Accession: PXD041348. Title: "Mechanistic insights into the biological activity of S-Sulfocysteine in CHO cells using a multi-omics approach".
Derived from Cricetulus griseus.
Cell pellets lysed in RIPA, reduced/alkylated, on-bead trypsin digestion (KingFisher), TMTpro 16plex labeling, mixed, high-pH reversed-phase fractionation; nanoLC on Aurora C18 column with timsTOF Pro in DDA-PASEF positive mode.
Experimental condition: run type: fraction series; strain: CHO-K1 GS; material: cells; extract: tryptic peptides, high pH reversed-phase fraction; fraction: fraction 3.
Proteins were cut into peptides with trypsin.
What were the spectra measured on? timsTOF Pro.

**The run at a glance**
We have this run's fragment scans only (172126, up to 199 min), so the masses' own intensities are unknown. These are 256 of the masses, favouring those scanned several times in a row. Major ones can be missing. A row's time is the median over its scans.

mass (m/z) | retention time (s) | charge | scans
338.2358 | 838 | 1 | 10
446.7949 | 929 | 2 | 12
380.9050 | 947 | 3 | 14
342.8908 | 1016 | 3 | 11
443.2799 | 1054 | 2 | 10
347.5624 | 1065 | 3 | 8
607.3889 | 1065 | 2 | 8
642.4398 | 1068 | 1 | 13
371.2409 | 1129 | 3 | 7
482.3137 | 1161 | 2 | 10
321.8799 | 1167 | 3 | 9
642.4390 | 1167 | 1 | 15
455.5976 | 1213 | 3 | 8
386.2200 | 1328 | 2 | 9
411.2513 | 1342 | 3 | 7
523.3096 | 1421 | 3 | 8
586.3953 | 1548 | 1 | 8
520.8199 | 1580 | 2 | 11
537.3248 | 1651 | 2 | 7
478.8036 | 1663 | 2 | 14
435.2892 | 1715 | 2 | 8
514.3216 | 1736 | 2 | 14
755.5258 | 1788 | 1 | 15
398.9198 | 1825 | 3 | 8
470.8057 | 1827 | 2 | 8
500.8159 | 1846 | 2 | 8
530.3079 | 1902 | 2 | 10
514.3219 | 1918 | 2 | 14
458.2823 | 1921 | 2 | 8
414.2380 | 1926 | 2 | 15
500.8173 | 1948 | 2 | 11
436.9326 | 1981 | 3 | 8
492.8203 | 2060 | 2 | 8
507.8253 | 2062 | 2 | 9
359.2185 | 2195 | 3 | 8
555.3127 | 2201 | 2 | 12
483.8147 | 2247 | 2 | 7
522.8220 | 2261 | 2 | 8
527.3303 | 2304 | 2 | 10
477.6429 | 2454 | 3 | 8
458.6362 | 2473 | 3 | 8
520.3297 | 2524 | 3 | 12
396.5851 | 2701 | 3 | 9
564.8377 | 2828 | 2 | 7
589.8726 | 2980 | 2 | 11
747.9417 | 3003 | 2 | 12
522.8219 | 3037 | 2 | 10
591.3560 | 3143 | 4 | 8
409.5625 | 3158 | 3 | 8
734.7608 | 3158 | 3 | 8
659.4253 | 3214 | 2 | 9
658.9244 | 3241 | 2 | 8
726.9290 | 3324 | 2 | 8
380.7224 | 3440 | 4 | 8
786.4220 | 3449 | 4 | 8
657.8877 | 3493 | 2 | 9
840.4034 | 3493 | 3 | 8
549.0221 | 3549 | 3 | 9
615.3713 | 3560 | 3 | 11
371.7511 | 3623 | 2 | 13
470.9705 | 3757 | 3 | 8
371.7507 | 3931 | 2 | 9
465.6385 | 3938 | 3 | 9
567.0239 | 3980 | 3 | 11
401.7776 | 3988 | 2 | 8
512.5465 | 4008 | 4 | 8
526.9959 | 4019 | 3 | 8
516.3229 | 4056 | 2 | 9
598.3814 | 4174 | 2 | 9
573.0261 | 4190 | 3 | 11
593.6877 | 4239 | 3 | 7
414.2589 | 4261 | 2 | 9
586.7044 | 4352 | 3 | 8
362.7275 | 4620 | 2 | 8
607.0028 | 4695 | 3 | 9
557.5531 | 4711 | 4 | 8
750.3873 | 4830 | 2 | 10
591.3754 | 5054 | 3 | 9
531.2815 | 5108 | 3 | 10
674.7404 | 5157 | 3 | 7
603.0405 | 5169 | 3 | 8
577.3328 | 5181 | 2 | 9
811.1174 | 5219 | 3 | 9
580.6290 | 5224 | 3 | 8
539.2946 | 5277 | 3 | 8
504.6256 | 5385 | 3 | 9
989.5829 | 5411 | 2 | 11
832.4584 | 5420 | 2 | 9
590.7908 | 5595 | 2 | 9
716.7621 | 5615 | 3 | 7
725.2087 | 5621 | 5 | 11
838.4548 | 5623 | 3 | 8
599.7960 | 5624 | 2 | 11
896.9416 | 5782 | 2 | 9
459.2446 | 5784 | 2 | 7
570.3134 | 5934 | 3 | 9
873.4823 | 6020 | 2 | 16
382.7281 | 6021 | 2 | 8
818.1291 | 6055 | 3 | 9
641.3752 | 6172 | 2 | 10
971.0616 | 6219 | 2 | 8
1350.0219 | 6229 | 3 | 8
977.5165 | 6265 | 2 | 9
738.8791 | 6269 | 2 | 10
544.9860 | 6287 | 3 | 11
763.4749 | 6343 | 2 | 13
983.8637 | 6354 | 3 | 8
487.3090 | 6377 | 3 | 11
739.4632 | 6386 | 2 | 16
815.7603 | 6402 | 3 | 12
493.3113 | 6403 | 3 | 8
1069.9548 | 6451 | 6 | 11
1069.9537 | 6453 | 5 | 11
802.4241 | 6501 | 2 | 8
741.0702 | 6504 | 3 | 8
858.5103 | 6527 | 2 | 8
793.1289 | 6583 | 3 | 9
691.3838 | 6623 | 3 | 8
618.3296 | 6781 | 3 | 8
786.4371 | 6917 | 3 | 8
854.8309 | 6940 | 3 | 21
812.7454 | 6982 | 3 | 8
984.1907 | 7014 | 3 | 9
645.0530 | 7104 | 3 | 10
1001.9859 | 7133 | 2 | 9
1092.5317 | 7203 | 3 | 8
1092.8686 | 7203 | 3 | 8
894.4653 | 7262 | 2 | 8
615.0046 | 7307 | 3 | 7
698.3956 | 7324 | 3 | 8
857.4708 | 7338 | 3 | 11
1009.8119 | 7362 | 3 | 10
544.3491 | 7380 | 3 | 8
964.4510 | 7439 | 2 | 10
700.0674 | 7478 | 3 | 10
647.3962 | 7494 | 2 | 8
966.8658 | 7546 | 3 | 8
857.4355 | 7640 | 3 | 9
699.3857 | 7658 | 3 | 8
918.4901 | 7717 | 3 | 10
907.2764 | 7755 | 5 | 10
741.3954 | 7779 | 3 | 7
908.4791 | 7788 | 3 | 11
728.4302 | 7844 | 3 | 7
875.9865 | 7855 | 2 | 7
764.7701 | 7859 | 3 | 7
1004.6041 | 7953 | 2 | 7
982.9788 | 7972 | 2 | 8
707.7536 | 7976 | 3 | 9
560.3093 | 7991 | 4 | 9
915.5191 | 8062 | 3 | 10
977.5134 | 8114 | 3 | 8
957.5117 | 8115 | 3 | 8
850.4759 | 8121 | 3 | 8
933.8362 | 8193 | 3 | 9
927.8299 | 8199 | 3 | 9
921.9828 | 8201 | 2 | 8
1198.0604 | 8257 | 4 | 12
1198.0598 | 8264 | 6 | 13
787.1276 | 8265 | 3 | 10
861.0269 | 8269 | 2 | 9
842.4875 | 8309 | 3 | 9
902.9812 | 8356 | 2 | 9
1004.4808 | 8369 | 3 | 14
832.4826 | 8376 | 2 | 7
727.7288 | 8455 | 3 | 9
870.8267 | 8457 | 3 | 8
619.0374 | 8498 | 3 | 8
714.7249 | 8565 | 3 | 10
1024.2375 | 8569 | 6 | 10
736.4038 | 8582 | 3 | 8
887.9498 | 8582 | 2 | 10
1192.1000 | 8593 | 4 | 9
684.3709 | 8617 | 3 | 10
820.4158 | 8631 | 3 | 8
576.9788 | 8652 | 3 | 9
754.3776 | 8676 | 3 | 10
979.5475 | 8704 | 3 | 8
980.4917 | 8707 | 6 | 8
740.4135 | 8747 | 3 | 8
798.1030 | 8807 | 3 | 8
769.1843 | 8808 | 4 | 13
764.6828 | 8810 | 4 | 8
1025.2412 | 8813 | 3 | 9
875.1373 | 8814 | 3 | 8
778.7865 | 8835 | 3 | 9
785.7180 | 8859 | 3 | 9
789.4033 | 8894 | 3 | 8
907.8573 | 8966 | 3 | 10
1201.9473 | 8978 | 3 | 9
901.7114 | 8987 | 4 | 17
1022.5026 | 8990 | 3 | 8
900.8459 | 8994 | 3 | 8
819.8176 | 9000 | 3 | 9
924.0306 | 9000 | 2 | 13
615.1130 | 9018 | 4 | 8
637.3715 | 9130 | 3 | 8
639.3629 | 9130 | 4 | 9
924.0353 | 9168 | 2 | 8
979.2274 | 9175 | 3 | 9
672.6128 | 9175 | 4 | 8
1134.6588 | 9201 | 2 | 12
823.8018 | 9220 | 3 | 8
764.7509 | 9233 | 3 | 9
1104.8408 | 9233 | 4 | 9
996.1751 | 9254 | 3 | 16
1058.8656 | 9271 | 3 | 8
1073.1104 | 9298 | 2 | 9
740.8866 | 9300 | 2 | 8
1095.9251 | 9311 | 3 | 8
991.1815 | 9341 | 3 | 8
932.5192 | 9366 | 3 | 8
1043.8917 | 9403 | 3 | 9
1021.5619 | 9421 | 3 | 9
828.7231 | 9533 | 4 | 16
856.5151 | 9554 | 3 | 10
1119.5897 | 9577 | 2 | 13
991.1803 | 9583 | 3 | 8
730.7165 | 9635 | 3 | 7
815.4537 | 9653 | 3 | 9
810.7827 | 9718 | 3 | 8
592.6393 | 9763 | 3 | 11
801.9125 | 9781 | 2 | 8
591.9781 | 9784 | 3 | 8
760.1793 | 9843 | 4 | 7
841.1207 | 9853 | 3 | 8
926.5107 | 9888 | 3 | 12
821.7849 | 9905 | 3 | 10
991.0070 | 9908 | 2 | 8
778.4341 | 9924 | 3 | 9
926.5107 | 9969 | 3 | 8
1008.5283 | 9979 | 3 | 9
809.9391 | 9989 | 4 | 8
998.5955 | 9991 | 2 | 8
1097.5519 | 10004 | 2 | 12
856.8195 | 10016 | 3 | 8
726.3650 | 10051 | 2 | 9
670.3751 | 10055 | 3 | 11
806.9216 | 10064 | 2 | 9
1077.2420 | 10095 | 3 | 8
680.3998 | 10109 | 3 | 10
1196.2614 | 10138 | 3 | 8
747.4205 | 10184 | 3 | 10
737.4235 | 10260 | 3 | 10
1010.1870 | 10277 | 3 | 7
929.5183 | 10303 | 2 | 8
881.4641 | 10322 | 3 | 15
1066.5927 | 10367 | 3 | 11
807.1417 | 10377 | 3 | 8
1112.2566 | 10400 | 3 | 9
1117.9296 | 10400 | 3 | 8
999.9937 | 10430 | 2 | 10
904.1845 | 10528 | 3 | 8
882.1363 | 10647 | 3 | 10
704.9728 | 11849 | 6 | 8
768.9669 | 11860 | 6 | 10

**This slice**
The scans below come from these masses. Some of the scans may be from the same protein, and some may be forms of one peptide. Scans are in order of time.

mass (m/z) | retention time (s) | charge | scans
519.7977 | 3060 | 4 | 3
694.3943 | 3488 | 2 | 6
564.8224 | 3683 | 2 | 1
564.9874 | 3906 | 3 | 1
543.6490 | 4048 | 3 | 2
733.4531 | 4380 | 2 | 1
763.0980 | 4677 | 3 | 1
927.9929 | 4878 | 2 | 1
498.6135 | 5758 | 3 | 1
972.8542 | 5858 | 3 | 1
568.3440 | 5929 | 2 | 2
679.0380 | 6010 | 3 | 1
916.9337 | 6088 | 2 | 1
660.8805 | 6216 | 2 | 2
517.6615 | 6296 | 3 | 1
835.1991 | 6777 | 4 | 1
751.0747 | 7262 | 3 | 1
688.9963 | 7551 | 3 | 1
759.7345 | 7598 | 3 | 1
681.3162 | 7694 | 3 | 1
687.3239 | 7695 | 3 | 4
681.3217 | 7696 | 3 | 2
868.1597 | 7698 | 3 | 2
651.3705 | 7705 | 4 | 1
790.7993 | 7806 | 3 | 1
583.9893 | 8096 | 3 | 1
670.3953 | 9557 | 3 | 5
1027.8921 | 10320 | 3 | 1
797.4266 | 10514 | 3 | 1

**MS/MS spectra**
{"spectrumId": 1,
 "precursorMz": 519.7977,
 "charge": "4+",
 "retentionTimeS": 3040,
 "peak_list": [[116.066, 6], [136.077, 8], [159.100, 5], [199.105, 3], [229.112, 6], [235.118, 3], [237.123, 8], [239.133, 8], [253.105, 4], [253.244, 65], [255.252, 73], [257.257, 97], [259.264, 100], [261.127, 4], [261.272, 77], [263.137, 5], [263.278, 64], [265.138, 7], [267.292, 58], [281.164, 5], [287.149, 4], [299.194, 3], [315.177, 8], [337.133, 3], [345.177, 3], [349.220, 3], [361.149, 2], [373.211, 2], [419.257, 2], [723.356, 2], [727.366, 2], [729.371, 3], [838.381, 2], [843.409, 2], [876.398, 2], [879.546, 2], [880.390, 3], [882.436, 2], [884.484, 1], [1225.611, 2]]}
Possible peptides: unknown

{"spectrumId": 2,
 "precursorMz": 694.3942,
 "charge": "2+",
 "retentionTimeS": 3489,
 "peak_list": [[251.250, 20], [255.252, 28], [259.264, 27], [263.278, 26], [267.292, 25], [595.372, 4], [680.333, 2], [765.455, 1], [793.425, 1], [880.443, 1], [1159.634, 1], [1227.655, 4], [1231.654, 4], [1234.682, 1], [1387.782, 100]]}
Possible peptides:
1) (tmtpro)-SC(cam)AGISGK(tmtpro) | 90%
Source protein: ER lumen protein-retaining receptor (Kdelr3, A0A8C2MDX3)
Explained peaks: 595.372 (y3+), 680.333 (b4+), 793.425 (b5+), 880.443 (b6+), 1387.782 (precursor+)

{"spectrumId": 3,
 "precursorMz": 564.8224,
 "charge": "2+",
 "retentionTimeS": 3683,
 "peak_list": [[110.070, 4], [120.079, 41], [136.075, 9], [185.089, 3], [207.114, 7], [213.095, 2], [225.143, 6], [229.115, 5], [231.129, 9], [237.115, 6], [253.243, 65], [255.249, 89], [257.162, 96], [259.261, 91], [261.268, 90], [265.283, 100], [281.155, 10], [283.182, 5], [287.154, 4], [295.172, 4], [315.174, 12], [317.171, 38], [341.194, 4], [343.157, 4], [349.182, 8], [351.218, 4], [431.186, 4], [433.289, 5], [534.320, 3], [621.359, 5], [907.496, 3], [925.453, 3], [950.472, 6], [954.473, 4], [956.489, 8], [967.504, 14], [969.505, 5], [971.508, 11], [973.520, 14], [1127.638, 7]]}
Possible peptides:
1) (tmtpro)-TGASFSVR | 90%
Source protein: Acyl-coenzyme A thioesterase 8 (LOC100761464, A0A8C2QIH6)
Explained peaks: 534.320 (b3+), 621.359 (b4+), 257.162 (y2-NH3+), 120.079 (imm. F)

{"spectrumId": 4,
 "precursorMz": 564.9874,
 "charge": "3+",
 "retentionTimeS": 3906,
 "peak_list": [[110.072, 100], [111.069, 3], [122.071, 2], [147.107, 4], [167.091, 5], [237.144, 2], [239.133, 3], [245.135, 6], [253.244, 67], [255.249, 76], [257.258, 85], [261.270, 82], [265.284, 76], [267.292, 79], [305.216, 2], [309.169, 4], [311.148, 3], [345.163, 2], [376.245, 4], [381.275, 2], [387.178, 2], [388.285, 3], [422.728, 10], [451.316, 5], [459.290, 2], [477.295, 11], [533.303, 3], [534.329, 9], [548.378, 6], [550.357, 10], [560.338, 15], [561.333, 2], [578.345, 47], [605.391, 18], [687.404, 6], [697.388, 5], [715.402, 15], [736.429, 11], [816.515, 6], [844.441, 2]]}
Possible peptides:
1) (tmtpro)-ATTHEIMGPK(tmtpro) | 99%
Source protein: Phosphatidylinositol-binding clathrin assembly protein (Picalm, A0A061IGN0)
Explained peaks: 451.316 (y1+), 548.378 (y2+), 605.391 (y3+), 736.429 (y4+), 376.245 (b1+), 477.295 (b2+), 578.345 (b3+), 715.402 (b4+), 844.441 (b5+), 422.728 (b5++), 459.290 (b2-H2O+), 560.338 (b3-H2O+), 697.388 (b4-H2O+), 550.357 (a3+), 687.404 (a4+), 110.072 (imm. H)

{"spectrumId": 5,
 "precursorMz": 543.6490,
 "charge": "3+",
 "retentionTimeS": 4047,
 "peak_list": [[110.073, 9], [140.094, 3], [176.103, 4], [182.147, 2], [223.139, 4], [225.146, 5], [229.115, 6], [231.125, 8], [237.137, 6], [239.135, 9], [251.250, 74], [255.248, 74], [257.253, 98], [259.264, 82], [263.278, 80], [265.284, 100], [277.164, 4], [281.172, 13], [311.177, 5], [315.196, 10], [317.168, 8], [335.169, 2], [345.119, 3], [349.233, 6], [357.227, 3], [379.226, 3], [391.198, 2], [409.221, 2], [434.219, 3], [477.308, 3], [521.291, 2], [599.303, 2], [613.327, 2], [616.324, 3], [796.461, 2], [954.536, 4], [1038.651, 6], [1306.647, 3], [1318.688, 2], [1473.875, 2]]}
Possible peptides:
1) (tmtpro)-TDK(tmtpro)LEVC(cam)R | 90%
Source protein: a variant or close relative of Muscleblind-like protein 1 isoform X1 (Mbnl1, A0A9J7J467)
Explained peaks: 434.219 (y3+), 521.291 (b2+), 477.308 (b3++)

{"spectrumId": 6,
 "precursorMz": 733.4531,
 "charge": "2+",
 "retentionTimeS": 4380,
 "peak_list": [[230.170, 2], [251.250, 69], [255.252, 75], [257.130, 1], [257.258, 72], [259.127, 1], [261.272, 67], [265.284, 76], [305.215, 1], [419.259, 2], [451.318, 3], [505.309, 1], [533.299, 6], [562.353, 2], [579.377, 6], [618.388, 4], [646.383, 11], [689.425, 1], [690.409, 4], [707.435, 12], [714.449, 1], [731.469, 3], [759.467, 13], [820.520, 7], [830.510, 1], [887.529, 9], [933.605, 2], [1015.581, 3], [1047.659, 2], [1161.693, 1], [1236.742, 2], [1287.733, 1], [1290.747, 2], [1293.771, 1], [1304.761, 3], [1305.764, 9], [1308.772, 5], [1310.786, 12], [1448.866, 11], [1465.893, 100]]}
Possible peptides:
1) (tmtpro)-NNLIQQK(tmtpro) | 90%
Source protein: Muscleblind-like protein 1 isoform X1 (Mbnl1, A0A9J7J467)
Explained peaks: 451.318 (y1+), 579.377 (y2+), 707.435 (y3+), 820.520 (y4+), 933.605 (y5+), 419.259 (b1+), 533.299 (b2+), 646.383 (b3+), 759.467 (b4+), 887.529 (b5+), 1015.581 (b6+), 562.353 (y2-NH3+), 689.425 (y3-H2O+), 690.409 (y3-NH3+), 505.309 (a2+), 618.388 (a3+), 731.469 (a4+), 1465.893 (precursor+), 305.215 (intact tag)

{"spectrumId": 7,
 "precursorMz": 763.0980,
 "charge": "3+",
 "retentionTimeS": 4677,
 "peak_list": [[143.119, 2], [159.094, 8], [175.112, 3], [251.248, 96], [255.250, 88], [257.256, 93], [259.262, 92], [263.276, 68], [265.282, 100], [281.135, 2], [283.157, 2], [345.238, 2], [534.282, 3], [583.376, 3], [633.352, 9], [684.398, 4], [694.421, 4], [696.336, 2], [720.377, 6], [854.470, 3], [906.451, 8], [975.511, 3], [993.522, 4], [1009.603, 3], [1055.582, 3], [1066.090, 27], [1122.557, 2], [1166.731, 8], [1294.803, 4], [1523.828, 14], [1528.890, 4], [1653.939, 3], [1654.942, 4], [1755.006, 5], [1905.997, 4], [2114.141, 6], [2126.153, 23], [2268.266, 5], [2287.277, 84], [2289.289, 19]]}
Possible peptides:
1) (tmtpro)-NDVSWSQPGEK(tmtpro)K(tmtpro) | 90%
Source protein: Phosphatidylinositol-binding clathrin assembly protein (Picalm, A0A061IGN0)
Explained peaks: 1166.731 (y5+), 1294.803 (y6+), 1654.942 (y9+), 534.282 (b2+), 633.352 (b3+), 720.377 (b4+), 906.451 (b5+), 2287.277 (precursor+), 159.094 (imm. W)

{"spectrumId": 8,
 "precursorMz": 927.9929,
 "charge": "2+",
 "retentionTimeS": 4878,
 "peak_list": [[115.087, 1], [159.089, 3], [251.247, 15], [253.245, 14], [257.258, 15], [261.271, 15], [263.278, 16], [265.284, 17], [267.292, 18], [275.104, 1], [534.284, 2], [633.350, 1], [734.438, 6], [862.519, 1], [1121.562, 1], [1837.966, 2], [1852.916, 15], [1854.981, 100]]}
Against scan 7, the neutral mass is about 432.30 Da lighter. Shared peaks include that scan's b2+ and b3+. Shifted by that mass: scan 7's y5+ to 734.438 (y4+ here).
Possible peptides:
1) (tmtpro)-NDVSWSQPGEK(tmtpro) | 90%
Source protein: Phosphatidylinositol-binding clathrin assembly protein (Picalm, A0A061IGN0)
Explained peaks: 734.438 (y4+), 534.284 (b2+), 633.350 (b3+), 1121.562 (b7+), 1854.981 (precursor+), 159.089 (imm. W)

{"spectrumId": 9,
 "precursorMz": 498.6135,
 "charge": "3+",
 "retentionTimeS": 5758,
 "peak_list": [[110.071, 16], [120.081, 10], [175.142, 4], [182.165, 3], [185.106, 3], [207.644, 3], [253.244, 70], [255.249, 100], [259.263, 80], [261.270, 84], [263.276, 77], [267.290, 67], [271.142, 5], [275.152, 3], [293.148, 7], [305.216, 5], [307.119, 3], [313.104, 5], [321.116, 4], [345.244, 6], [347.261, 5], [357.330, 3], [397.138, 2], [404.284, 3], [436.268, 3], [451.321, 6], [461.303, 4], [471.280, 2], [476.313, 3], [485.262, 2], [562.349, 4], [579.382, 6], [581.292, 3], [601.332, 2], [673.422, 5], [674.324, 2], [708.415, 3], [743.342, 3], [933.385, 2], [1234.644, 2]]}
Possible peptides: unknown

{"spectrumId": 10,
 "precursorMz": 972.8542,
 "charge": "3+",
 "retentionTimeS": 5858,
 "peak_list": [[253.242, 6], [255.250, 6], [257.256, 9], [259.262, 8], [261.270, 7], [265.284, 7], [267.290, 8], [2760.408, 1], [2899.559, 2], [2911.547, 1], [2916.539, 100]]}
Possible peptides:
1) (tmtpro)-C(cam)EVLC(cam)SQSSK(tmtpro)PVTLTVEQSR | 60%
2) none of these | 40%
Source protein: Transmembrane 9 superfamily member (Tm9sf4, A0A9J7G615), if the peptide is right
Explained peaks: 2916.539 (precursor+)

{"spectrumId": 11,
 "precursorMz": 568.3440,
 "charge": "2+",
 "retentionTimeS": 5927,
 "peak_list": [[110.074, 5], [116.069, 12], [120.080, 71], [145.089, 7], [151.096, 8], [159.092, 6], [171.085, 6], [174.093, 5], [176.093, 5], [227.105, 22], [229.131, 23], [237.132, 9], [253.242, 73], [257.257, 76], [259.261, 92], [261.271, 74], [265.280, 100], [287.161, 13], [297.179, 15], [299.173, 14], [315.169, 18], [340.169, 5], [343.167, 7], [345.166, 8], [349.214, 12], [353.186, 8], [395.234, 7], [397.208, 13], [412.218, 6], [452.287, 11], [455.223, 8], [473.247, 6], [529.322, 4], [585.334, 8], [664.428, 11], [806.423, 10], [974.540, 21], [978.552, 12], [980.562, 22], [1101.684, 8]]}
Possible peptides:
1) (tmtpro)-FVLPEAR | 95%
Source protein: Large subunit GTPase 1 homolog (Lsg1, G3GSI7)
Explained peaks: 585.334 (y5+), 452.287 (b1+), 664.428 (b3+), 229.131 (y2-NH3+), 455.223 (y4-NH3+), 120.080 (imm. F)

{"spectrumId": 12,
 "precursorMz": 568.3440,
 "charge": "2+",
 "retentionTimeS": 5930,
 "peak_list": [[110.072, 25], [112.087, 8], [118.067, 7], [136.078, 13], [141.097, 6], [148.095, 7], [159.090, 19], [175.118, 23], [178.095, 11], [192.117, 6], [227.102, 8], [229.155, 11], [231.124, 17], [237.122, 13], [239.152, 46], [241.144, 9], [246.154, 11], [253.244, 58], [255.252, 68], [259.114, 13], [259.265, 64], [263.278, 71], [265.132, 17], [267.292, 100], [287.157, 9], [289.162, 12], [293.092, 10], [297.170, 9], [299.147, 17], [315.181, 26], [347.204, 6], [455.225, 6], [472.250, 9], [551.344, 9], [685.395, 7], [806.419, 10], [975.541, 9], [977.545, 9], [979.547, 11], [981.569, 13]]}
Possible peptides:
1) (tmtpro)-FVLPEAR | 90%
Source protein: Large subunit GTPase 1 homolog (Lsg1, G3GSI7)
Explained peaks: 175.118 (y1+), 246.154 (y2+), 472.250 (y4+), 551.344 (b2+), 455.225 (y4-NH3+), 112.087 (imm. R-NH3)

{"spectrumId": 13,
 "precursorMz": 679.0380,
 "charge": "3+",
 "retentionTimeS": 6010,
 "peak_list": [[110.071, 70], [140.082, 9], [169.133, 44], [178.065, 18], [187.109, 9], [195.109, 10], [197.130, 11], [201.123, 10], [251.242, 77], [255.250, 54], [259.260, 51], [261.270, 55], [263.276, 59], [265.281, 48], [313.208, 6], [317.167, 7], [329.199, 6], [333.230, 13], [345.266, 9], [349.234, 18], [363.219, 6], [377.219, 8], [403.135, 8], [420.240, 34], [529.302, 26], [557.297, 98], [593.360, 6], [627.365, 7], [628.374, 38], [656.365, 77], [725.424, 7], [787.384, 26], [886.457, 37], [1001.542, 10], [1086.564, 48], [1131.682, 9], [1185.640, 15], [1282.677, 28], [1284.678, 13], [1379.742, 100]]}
Possible peptides:
1) (tmtpro)-DHVPPVSLVC(cam)QNIPR | 99%
Source protein: Large subunit GTPase 1 homolog (Lsg1, G3GSI7)
Explained peaks: 627.365 (y5+), 787.384 (y6+), 886.457 (y7+), 1086.564 (y9+), 1185.640 (y10+), 1282.677 (y11+), 1379.742 (y12+), 420.240 (b1+), 557.297 (b2+), 656.365 (b3+), 377.219 (b4++), 529.302 (a2+), 628.374 (a3+), 187.109 (int(VS)), 201.123 (int(SL)), 403.135 (int(C(cam)QN)), 593.360 (int(PPVSLV)), 110.071 (imm. H)

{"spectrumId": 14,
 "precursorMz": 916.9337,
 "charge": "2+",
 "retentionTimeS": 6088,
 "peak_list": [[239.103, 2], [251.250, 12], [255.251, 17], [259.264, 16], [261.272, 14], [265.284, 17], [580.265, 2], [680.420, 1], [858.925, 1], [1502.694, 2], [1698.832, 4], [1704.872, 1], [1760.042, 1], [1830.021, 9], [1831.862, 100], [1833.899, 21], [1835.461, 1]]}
Possible peptides: none found

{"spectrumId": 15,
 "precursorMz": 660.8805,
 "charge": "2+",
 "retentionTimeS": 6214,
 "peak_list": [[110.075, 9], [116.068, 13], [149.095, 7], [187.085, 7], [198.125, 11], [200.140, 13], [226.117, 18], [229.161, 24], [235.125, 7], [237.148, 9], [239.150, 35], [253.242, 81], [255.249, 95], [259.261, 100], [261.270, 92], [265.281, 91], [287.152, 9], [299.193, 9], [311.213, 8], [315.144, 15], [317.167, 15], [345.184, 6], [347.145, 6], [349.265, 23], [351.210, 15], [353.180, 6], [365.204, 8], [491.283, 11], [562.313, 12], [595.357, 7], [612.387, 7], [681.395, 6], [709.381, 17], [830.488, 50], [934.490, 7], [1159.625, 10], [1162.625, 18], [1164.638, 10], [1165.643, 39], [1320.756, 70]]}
Possible peptides:
1) (tmtpro)-ADAFPQVLR | 90%
Source protein: 3'-5' exoribonuclease 1 (Eri1, A0A3L7IIX3)
Explained peaks: 612.387 (y5+), 830.488 (y7+), 491.283 (b2+), 562.313 (b3+), 709.381 (b4+), 934.490 (b6+), 595.357 (y5-NH3+), 1320.756 (precursor+)

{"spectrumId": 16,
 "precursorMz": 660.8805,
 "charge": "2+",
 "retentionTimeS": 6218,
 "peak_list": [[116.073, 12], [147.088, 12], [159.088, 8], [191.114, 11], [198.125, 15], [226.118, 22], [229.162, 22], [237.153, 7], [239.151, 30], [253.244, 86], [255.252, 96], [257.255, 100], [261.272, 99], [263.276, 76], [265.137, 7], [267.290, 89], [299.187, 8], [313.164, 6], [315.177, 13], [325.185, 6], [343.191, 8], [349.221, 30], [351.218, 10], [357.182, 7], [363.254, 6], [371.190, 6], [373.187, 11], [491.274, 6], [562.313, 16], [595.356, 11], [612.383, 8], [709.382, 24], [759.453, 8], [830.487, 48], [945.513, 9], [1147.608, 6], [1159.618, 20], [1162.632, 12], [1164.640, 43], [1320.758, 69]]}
Same precursor as scan 15 and at about the same time. Shared peaks include that scan's b2+, b3+, b4+, y5+ and y7+.
Possible peptides:
1) (tmtpro)-ADAFPQVLR | 90%
Source protein: 3'-5' exoribonuclease 1 (Eri1, A0A3L7IIX3)
Explained peaks: 612.383 (y5+), 759.453 (y6+), 830.487 (y7+), 945.513 (y8+), 491.274 (b2+), 562.313 (b3+), 709.382 (b4+), 595.356 (y5-NH3+), 1320.758 (precursor+)

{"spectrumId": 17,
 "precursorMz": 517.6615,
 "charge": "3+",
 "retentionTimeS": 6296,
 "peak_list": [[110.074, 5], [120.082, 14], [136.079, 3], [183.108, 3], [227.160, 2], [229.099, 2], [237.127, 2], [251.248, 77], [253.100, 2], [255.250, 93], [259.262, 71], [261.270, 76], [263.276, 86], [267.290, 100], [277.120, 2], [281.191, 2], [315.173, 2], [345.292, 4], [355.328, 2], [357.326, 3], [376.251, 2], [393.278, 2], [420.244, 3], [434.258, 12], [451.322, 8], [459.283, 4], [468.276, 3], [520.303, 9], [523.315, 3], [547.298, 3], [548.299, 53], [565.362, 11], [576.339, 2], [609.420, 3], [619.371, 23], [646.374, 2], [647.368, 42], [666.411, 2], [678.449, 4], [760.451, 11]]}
Possible peptides:
1) (tmtpro)-ENVILINK(tmtpro) | 99%
Source protein: Large subunit GTPase 1 homolog (Lsg1, G3GSI7)
Explained peaks: 451.322 (y1+), 565.362 (y2+), 678.449 (y3+), 434.258 (b1+), 548.299 (b2+), 647.368 (b3+), 760.451 (b4+), 520.303 (a2+), 619.371 (a3+)

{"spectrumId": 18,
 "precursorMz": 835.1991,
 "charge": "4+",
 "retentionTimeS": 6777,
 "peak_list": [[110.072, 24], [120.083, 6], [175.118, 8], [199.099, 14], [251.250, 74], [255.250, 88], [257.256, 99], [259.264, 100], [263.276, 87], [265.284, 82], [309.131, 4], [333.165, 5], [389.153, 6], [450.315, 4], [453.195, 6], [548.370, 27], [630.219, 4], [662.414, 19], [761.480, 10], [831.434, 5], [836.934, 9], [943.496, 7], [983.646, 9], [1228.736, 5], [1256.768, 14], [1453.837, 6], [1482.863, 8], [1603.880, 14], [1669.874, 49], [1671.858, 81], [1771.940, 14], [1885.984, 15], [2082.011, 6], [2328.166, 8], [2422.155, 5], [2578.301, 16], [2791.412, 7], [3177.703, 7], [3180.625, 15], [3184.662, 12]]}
Possible peptides: unassigned
Some peaks fit a peptide that may have been co-isolated: (tmtpro)-K(tmtpro)FVLC(cam)PEC(cam)ENPETDLHVNPK(tmtpro) [z=4] - 548.370 (y2+), 662.414 (y3+), 761.480 (y4+), 1256.768 (b5+), 1482.863 (b7+), 1771.940 (b9+), 1885.984 (b10+), 2578.301 (b16+), 2791.412 (b18+)

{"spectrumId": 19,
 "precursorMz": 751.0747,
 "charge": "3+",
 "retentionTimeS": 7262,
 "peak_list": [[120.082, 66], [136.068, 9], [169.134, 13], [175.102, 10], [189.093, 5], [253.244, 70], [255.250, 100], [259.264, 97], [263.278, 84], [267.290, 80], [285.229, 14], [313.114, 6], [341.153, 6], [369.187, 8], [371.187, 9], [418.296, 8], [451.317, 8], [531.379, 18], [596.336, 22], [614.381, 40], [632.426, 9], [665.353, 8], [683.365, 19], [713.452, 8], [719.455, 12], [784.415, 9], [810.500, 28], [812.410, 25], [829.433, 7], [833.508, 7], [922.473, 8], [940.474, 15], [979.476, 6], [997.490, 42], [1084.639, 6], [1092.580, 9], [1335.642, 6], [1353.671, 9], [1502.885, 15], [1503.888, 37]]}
Possible peptides:
1) (tmtpro)-LITSNGSDFSDPVYK(tmtpro) | 99%
Source protein: 3'-5' exoribonuclease 1 (Eri1, A0A3L7IIX3)
Explained peaks: 451.317 (y1+), 614.381 (y2+), 713.452 (y3+), 810.500 (y4+), 418.296 (b1+), 531.379 (b2+), 632.426 (b3+), 719.455 (b4+), 833.508 (b5+), 1092.580 (b8+), 120.082 (imm. F)

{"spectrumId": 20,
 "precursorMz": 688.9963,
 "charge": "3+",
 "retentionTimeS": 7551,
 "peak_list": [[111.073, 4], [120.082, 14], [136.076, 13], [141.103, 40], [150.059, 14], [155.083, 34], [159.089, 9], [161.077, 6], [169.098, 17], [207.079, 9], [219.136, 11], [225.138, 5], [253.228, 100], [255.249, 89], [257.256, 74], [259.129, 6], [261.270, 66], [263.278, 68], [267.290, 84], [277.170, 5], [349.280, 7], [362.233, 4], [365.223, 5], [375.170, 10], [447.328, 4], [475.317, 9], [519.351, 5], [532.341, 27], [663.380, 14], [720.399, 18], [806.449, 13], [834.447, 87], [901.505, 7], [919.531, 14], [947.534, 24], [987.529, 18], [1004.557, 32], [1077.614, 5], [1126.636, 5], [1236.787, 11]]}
Possible peptides:
1) (tmtpro)-IGGSGRDGSAQHC(cam)SESR | 30%
2) none of these | 70%
Source protein: Prostaglandin E2 receptor EP4 subtype (Ptger4, A0A9J7GUM6), if the peptide is right
Explained peaks: 475.317 (b2+), 532.341 (b3+), 947.534 (b7+), 1004.557 (b8+), 987.529 (b8-NH3+), 447.328 (a2+), 919.531 (a7+)

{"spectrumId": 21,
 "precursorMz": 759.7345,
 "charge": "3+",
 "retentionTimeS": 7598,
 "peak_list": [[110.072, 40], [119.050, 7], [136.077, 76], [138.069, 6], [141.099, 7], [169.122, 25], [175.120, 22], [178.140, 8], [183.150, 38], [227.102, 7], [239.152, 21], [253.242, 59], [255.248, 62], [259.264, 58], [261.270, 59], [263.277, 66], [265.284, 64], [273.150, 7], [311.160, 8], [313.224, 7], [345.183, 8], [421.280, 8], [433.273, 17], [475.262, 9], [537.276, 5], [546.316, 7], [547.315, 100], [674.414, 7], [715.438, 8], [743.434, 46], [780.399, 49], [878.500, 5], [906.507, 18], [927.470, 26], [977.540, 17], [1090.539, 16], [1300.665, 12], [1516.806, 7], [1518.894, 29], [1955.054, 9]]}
Possible peptides:
1) (tmtpro)-QNPVYAPLYFPEELHR | 99%
Source protein: Heme oxygenase (Hmox1, G3IAI6)
Explained peaks: 175.120 (y1+), 780.399 (y6+), 927.470 (y7+), 1090.539 (y8+), 1300.665 (y10+), 433.273 (b1+), 547.315 (b2+), 743.434 (b4+), 906.507 (b5+), 977.540 (b6+), 537.276 (y4-NH3+), 715.438 (a4+), 227.102 (int(PE)), 110.072 (imm. H), 136.077 (imm. Y)

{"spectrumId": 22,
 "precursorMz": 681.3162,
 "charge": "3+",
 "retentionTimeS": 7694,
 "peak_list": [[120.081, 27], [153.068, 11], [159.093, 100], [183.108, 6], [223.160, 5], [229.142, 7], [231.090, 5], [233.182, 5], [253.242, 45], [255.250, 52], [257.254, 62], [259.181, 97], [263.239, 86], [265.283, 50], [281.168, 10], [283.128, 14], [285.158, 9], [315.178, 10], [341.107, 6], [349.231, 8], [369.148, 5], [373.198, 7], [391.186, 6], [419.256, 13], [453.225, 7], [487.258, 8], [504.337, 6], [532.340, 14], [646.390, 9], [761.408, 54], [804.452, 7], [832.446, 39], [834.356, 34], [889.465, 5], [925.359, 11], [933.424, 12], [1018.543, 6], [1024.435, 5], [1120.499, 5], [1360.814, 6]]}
Possible peptides:
1) (tmtpro)-NINDAWVC(cam)T(-h2o)NDMFR | 55%
2) (tmtpro)-NINDAWVC(cam)TND(-h2o)MFR | 30%
3) none of these | 15%
These differ only in where the modification sits.
Source protein: Nuclear transport factor 2 (Nutf2, G3HKX2)
Explained peaks (top candidate): 453.225 (y3+), 925.359 (y7+), 1024.435 (y8+), 419.256 (b1+), 532.340 (b2+), 646.390 (b3+), 761.408 (b4+), 832.446 (b5+), 1018.543 (b6+), 504.337 (a2+), 804.452 (a5+), 120.081 (imm. F), 159.093 (imm. W)

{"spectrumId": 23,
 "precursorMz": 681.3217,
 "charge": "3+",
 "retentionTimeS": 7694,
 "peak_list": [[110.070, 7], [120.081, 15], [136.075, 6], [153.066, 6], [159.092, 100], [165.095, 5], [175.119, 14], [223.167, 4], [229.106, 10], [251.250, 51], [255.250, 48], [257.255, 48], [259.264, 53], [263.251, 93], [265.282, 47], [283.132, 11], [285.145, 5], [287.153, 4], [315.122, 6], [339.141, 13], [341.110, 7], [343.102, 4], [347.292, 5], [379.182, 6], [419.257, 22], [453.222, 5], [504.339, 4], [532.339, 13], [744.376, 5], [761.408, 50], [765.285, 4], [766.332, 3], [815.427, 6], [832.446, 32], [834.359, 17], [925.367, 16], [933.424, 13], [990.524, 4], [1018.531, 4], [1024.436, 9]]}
Possible peptides:
1) (tmtpro)-NINDAWVC(cam)T(-h2o)NDMFR | 55%
2) (tmtpro)-NINDAWVC(cam)TND(-h2o)MFR | 30%
3) none of these | 15%
These differ only in where the modification sits.
Source protein: Nuclear transport factor 2 (Nutf2, G3HKX2)
Explained peaks (top candidate): 175.119 (y1+), 453.222 (y3+), 925.367 (y7+), 1024.436 (y8+), 419.257 (b1+), 532.339 (b2+), 761.408 (b4+), 832.446 (b5+), 1018.531 (b6+), 744.376 (b4-NH3+), 815.427 (b5-NH3+), 504.339 (a2+), 120.081 (imm. F), 159.092 (imm. W)

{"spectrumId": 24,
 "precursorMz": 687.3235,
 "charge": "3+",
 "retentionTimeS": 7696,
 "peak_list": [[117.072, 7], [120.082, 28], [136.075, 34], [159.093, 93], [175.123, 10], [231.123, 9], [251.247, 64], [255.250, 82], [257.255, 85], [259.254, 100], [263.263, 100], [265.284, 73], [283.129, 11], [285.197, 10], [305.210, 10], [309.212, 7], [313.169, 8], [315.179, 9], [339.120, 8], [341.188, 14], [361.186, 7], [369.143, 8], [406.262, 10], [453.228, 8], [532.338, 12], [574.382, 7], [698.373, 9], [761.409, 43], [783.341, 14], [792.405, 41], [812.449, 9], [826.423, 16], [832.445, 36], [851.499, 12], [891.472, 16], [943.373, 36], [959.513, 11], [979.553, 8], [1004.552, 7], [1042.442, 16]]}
Possible peptides:
1) (tmtpro)-NINDAWVC(cam)TNDMFR | 99%
Source protein: Nuclear transport factor 2 (Nutf2, G3HKX2)
Explained peaks: 453.228 (y3+), 783.341 (y6+), 943.373 (y7+), 1042.442 (y8+), 532.338 (b2+), 761.409 (b4+), 832.445 (b5+), 120.082 (imm. F), 159.093 (imm. W)

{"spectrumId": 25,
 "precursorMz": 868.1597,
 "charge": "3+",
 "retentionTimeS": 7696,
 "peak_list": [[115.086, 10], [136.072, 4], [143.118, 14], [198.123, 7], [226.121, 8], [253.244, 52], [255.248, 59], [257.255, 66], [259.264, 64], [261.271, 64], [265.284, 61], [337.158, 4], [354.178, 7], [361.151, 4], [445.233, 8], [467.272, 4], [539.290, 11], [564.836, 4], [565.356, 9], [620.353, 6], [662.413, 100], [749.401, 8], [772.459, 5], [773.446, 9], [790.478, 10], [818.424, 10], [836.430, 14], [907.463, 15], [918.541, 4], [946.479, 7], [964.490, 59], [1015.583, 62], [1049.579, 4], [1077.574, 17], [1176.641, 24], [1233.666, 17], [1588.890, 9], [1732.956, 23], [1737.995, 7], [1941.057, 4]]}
Possible peptides:
1) (tmtpro)-SVEESAGLVGLQLPQQPGGK(tmtpro) | 99%
Source protein: Protein FMC1 homolog (Fmc1, A0A3L7IJ59)
Explained peaks: 565.356 (y3+), 662.413 (y4+), 790.478 (y5+), 918.541 (y6+), 1015.583 (y7+), 564.836 (y8++), 620.353 (b3+), 749.401 (b4+), 836.430 (b5+), 907.463 (b6+), 964.490 (b7+), 1077.574 (b8+), 1176.641 (b9+), 1233.666 (b10+), 1941.057 (b16+), 773.446 (y5-NH3+), 818.424 (b5-H2O+), 946.479 (b7-H2O+), 1049.579 (a8+), 354.178 (int(PQQ))

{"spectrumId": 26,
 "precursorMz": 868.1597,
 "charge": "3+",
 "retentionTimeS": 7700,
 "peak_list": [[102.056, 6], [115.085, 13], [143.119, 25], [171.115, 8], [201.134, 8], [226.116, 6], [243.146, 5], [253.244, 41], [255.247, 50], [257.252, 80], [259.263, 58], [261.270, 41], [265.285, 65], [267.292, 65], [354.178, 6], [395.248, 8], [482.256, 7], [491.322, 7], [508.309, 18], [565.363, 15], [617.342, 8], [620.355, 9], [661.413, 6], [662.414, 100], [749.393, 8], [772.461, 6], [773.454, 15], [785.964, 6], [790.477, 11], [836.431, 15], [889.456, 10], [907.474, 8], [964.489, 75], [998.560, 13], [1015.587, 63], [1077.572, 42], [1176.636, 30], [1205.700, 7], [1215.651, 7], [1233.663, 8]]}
The same precursor as scan 25 and at about the same time. The peaks in common include scan 25's b7+, b8+, b9+, b10+, y3+, y4+, y5+ and y7+.
Possible peptides:
1) (tmtpro)-SVEESAGLVGLQLPQQPGGK(tmtpro) | 99%
Source protein: Protein FMC1 homolog (Fmc1, A0A3L7IJ59)
Explained peaks: 565.363 (y3+), 662.414 (y4+), 790.477 (y5+), 1015.587 (y7+), 491.322 (b2+), 620.355 (b3+), 749.393 (b4+), 836.431 (b5+), 907.474 (b6+), 964.489 (b7+), 1077.572 (b8+), 1176.636 (b9+), 1233.663 (b10+), 773.454 (y5-NH3+), 998.560 (y7-NH3+), 889.456 (b6-H2O+), 1215.651 (b10-H2O+), 226.116 (int(PQ)), 354.178 (int(PQQ)), 102.056 (imm. E)

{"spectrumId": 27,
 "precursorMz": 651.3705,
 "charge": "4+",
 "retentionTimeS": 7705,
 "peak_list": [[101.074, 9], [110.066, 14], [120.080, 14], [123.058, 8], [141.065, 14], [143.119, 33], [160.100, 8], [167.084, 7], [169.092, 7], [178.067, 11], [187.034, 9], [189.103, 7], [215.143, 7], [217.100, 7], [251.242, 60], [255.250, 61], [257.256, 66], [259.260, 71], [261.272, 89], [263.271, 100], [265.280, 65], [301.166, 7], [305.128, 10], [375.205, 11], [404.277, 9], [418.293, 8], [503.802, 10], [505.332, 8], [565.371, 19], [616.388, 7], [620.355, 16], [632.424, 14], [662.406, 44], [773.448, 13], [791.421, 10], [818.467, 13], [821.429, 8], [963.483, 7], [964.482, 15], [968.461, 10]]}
The same neutral mass as scan 25, in a different charge state and at about the same time. Shared peaks include scan 25's b3+, b7+ and y4+.
Possible peptides:
1) (tmtpro)-SVEESAGLVGLQLPQQPGGK(tmtpro) | 60%
2) none of these | 40%
Source protein: Protein FMC1 homolog (Fmc1, A0A3L7IJ59), if the peptide is right
Explained peaks: 565.371 (y3+), 662.406 (y4+), 620.355 (b3+), 964.482 (b7+), 773.448 (y5-NH3+)

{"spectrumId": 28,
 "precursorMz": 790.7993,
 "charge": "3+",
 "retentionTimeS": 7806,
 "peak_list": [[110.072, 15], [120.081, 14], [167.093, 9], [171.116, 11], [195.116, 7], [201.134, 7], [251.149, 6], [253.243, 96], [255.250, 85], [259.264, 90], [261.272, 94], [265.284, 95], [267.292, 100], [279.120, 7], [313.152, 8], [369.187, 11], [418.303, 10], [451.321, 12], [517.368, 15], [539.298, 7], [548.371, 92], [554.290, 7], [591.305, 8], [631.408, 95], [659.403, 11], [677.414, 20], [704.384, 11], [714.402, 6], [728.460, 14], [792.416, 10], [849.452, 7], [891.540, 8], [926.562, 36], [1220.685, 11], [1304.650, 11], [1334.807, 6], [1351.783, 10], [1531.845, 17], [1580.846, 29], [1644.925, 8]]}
Possible peptides:
1) (tmtpro)-LVNPPTPSQLQTLEPK(tmtpro) | 99%
Source protein: Acyl-coenzyme A thioesterase 8 (LOC100761464, A0A8C2QIH6)
Explained peaks: 451.321 (y1+), 548.371 (y2+), 677.414 (y3+), 891.540 (y5+), 418.303 (b1+), 517.368 (b2+), 631.408 (b3+), 728.460 (b4+), 926.562 (b6+), 1351.783 (b10+), 659.403 (y3-H2O+), 714.402 (y10-NH3++), 1220.685 (b9-H2O+), 313.152 (int(PSQ)), 554.290 (int(PSQLQ))

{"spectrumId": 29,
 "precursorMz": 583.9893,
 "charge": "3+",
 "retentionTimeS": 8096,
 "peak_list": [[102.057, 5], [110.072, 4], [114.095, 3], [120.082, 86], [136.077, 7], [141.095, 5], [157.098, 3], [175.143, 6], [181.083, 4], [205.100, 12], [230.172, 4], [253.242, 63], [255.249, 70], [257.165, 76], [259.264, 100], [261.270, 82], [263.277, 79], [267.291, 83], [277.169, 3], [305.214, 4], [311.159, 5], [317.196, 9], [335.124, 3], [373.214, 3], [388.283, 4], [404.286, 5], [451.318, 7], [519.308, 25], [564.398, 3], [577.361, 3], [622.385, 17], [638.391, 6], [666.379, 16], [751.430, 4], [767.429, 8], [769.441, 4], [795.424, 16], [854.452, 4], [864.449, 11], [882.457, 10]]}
Possible peptides:
1) (tmtpro)-VDFESVFGNK(tmtpro) | 99%
Source protein: Phosphatidylinositol-binding clathrin assembly protein (Picalm, A0A061IGN0)
Explained peaks: 451.318 (y1+), 622.385 (y3+), 769.441 (y4+), 404.286 (b1+), 519.308 (b2+), 666.379 (b3+), 795.424 (b4+), 882.457 (b5+), 864.449 (b5-H2O+), 638.391 (a3+), 767.429 (a4+), 120.082 (imm. F), 305.214 (intact tag)

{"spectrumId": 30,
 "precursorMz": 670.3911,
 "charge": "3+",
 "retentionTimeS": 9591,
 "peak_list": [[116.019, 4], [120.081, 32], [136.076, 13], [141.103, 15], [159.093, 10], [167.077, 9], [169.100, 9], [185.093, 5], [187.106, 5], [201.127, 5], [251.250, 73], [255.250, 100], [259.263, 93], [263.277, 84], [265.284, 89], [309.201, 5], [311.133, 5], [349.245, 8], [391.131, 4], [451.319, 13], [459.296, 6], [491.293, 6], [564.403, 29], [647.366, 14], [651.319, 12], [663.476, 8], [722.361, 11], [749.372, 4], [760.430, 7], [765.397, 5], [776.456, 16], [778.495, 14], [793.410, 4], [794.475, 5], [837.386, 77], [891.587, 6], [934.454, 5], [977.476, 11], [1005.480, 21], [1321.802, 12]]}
Possible peptides:
1) (tmtpro)-WC(cam)ADPALLDVLK(tmtpro) | 90%
Source protein: E3 ubiquitin-protein ligase (A0A8C2QLL3)
Explained peaks: 451.319 (y1+), 564.403 (y2+), 663.476 (y3+), 778.495 (y4+), 891.587 (y5+), 491.293 (b1+), 651.319 (b2+), 722.361 (b3+), 837.386 (b4+), 934.454 (b5+), 1005.480 (b6+), 977.476 (a6+), 159.093 (imm. W)

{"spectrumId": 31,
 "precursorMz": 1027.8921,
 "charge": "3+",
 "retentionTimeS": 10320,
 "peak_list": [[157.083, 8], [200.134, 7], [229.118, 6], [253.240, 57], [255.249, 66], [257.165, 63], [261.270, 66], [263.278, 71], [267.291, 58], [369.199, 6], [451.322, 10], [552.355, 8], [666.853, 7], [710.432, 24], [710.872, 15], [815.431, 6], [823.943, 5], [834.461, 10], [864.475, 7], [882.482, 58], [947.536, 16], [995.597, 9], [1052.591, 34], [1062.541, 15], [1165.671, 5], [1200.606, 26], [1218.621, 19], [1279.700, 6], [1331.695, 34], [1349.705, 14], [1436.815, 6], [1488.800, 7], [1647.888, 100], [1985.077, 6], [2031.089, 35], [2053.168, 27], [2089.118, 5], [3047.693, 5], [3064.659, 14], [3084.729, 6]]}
Possible peptides:
1) (tmtpro)-LVSDDLDSSLANLVGNLGIGNGTTK(tmtpro) | 90%
Source protein: Phosphatidylinositol-binding clathrin assembly protein (Picalm, A0A061IGN0)
Explained peaks: 451.322 (y1+), 710.432 (y4+), 834.461 (b5+), 947.536 (b6+), 1349.705 (b10+), 1647.888 (b13+), 2031.089 (b17+), 864.475 (y6-NH3+), 1218.621 (b9-H2O+), 1331.695 (b10-H2O+)

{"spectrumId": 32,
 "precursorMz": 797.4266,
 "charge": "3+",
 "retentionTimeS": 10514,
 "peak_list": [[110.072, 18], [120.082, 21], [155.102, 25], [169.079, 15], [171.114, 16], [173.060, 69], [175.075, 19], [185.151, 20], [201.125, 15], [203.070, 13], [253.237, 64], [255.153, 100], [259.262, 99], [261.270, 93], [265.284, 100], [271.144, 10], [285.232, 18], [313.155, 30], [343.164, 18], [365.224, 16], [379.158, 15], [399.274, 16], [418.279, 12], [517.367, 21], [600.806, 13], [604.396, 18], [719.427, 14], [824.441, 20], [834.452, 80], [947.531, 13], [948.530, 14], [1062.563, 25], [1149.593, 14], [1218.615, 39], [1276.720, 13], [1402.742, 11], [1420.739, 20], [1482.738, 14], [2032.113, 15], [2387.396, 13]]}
Possible peptides:
1) (tmtpro)-LVSDDLDSSLANLVGNLGIGN | 90%
Source protein: Phosphatidylinositol-binding clathrin assembly protein (Picalm, A0A061IGN0)
Explained peaks: 517.367 (b2+), 604.396 (b3+), 719.427 (b4+), 834.452 (b5+), 947.531 (b6+), 1062.563 (b7+), 1149.593 (b8+), 1420.739 (b11+), 343.164 (y4-NH3+), 1218.615 (b9-H2O+), 1402.742 (b11-H2O+), 948.530 (b6+ isotope)

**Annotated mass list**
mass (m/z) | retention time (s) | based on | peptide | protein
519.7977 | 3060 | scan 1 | unassigned | -
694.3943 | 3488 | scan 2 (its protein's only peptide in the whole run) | (tmtpro)-SC(cam)AGISGK(tmtpro) | Kdelr3 (rests on one peptide)
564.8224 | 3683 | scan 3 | (tmtpro)-TGASFSVR | Acyl-coenzyme A thioesterase 8 (A0A8C2QIH6)
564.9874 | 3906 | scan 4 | (tmtpro)-ATTHEIMGPK(tmtpro) | Picalm
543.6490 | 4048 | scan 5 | (tmtpro)-TDK(tmtpro)LEVC(cam)R | a variant or close relative of Mbnl1
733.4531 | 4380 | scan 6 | (tmtpro)-NNLIQQK(tmtpro) | Mbnl1
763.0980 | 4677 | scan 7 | (tmtpro)-NDVSWSQPGEK(tmtpro)K(tmtpro) | Picalm
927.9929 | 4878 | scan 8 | (tmtpro)-NDVSWSQPGEK(tmtpro) | Picalm
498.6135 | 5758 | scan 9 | unassigned | -
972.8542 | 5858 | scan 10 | (tmtpro)-C(cam)EVLC(cam)SQSSK(tmtpro)PVTLTVEQSR (uncertain) | Tm9sf4, if the peptide is right
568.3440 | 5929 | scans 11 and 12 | (tmtpro)-FVLPEAR | Lsg1
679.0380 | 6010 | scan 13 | (tmtpro)-DHVPPVSLVC(cam)QNIPR | Lsg1
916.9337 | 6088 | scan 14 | unassigned | -
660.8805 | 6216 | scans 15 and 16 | (tmtpro)-ADAFPQVLR | Eri1
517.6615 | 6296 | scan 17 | (tmtpro)-ENVILINK(tmtpro) | Lsg1
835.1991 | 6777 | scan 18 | unassigned | -
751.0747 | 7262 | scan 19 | (tmtpro)-LITSNGSDFSDPVYK(tmtpro) | Eri1
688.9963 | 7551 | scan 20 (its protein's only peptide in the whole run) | (tmtpro)-IGGSGRDGSAQHC(cam)SESR (only a guess) | Ptger4, if the peptide is right (rests on one peptide)
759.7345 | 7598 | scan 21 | (tmtpro)-QNPVYAPLYFPEELHR | Hmox1
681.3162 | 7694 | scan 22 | (tmtpro)-NINDAWVC(cam)T(-h2o)NDMFR (site uncertain) | Nutf2
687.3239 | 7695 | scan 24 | (tmtpro)-NINDAWVC(cam)TNDMFR | Nutf2
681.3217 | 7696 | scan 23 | (tmtpro)-NINDAWVC(cam)T(-h2o)NDMFR (site uncertain) | Nutf2
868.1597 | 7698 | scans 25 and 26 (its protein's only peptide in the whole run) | (tmtpro)-SVEESAGLVGLQLPQQPGGK(tmtpro) | Fmc1 (rests on one peptide)
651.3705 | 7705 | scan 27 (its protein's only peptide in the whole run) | (tmtpro)-SVEESAGLVGLQLPQQPGGK(tmtpro) (uncertain) | Fmc1, if the peptide is right (rests on one peptide)
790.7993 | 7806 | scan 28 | (tmtpro)-LVNPPTPSQLQTLEPK(tmtpro) | Acyl-coenzyme A thioesterase 8 (A0A8C2QIH6)
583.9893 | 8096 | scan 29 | (tmtpro)-VDFESVFGNK(tmtpro) | Picalm
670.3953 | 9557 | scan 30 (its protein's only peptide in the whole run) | (tmtpro)-WC(cam)ADPALLDVLK(tmtpro) | E3 ubiquitin-protein ligase (A0A8C2QLL3) (rests on one peptide)
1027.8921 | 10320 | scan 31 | (tmtpro)-LVSDDLDSSLANLVGNLGIGNGTTK(tmtpro) | Picalm
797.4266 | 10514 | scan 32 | (tmtpro)-LVSDDLDSSLANLVGNLGIGN | Picalm

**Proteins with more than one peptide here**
- Scans 3 and 28: 2 peptides of Acyl-coenzyme A thioesterase 8 (LOC100761464, A0A8C2QIH6). These scans cover residues 104-111 and 190-205 of its 320 residues.
- Scans 4, 7, 8, 29, 31 and 32: 6 peptides of Phosphatidylinositol-binding clathrin assembly protein (Picalm, A0A061IGN0). These scans cover residues 29-38, 487-496 and 535-571 of its 686 residues.
- Scans 5 and 6: 2 peptides of Muscleblind-like protein 1 isoform X1 (Mbnl1, A0A9J7J467) or of its close relatives.
- Scans 11, 12, 13 and 17: 3 peptides of Large subunit GTPase 1 homolog (Lsg1, G3GSI7). These scans cover residues 82-88, 206-213 and 456-470 of its 648 residues.
- Scans 15, 16 and 19: 2 peptides of 3'-5' exoribonuclease 1 (Eri1, A0A3L7IIX3). These scans cover residues 49-63 and 196-204 of its 345 residues.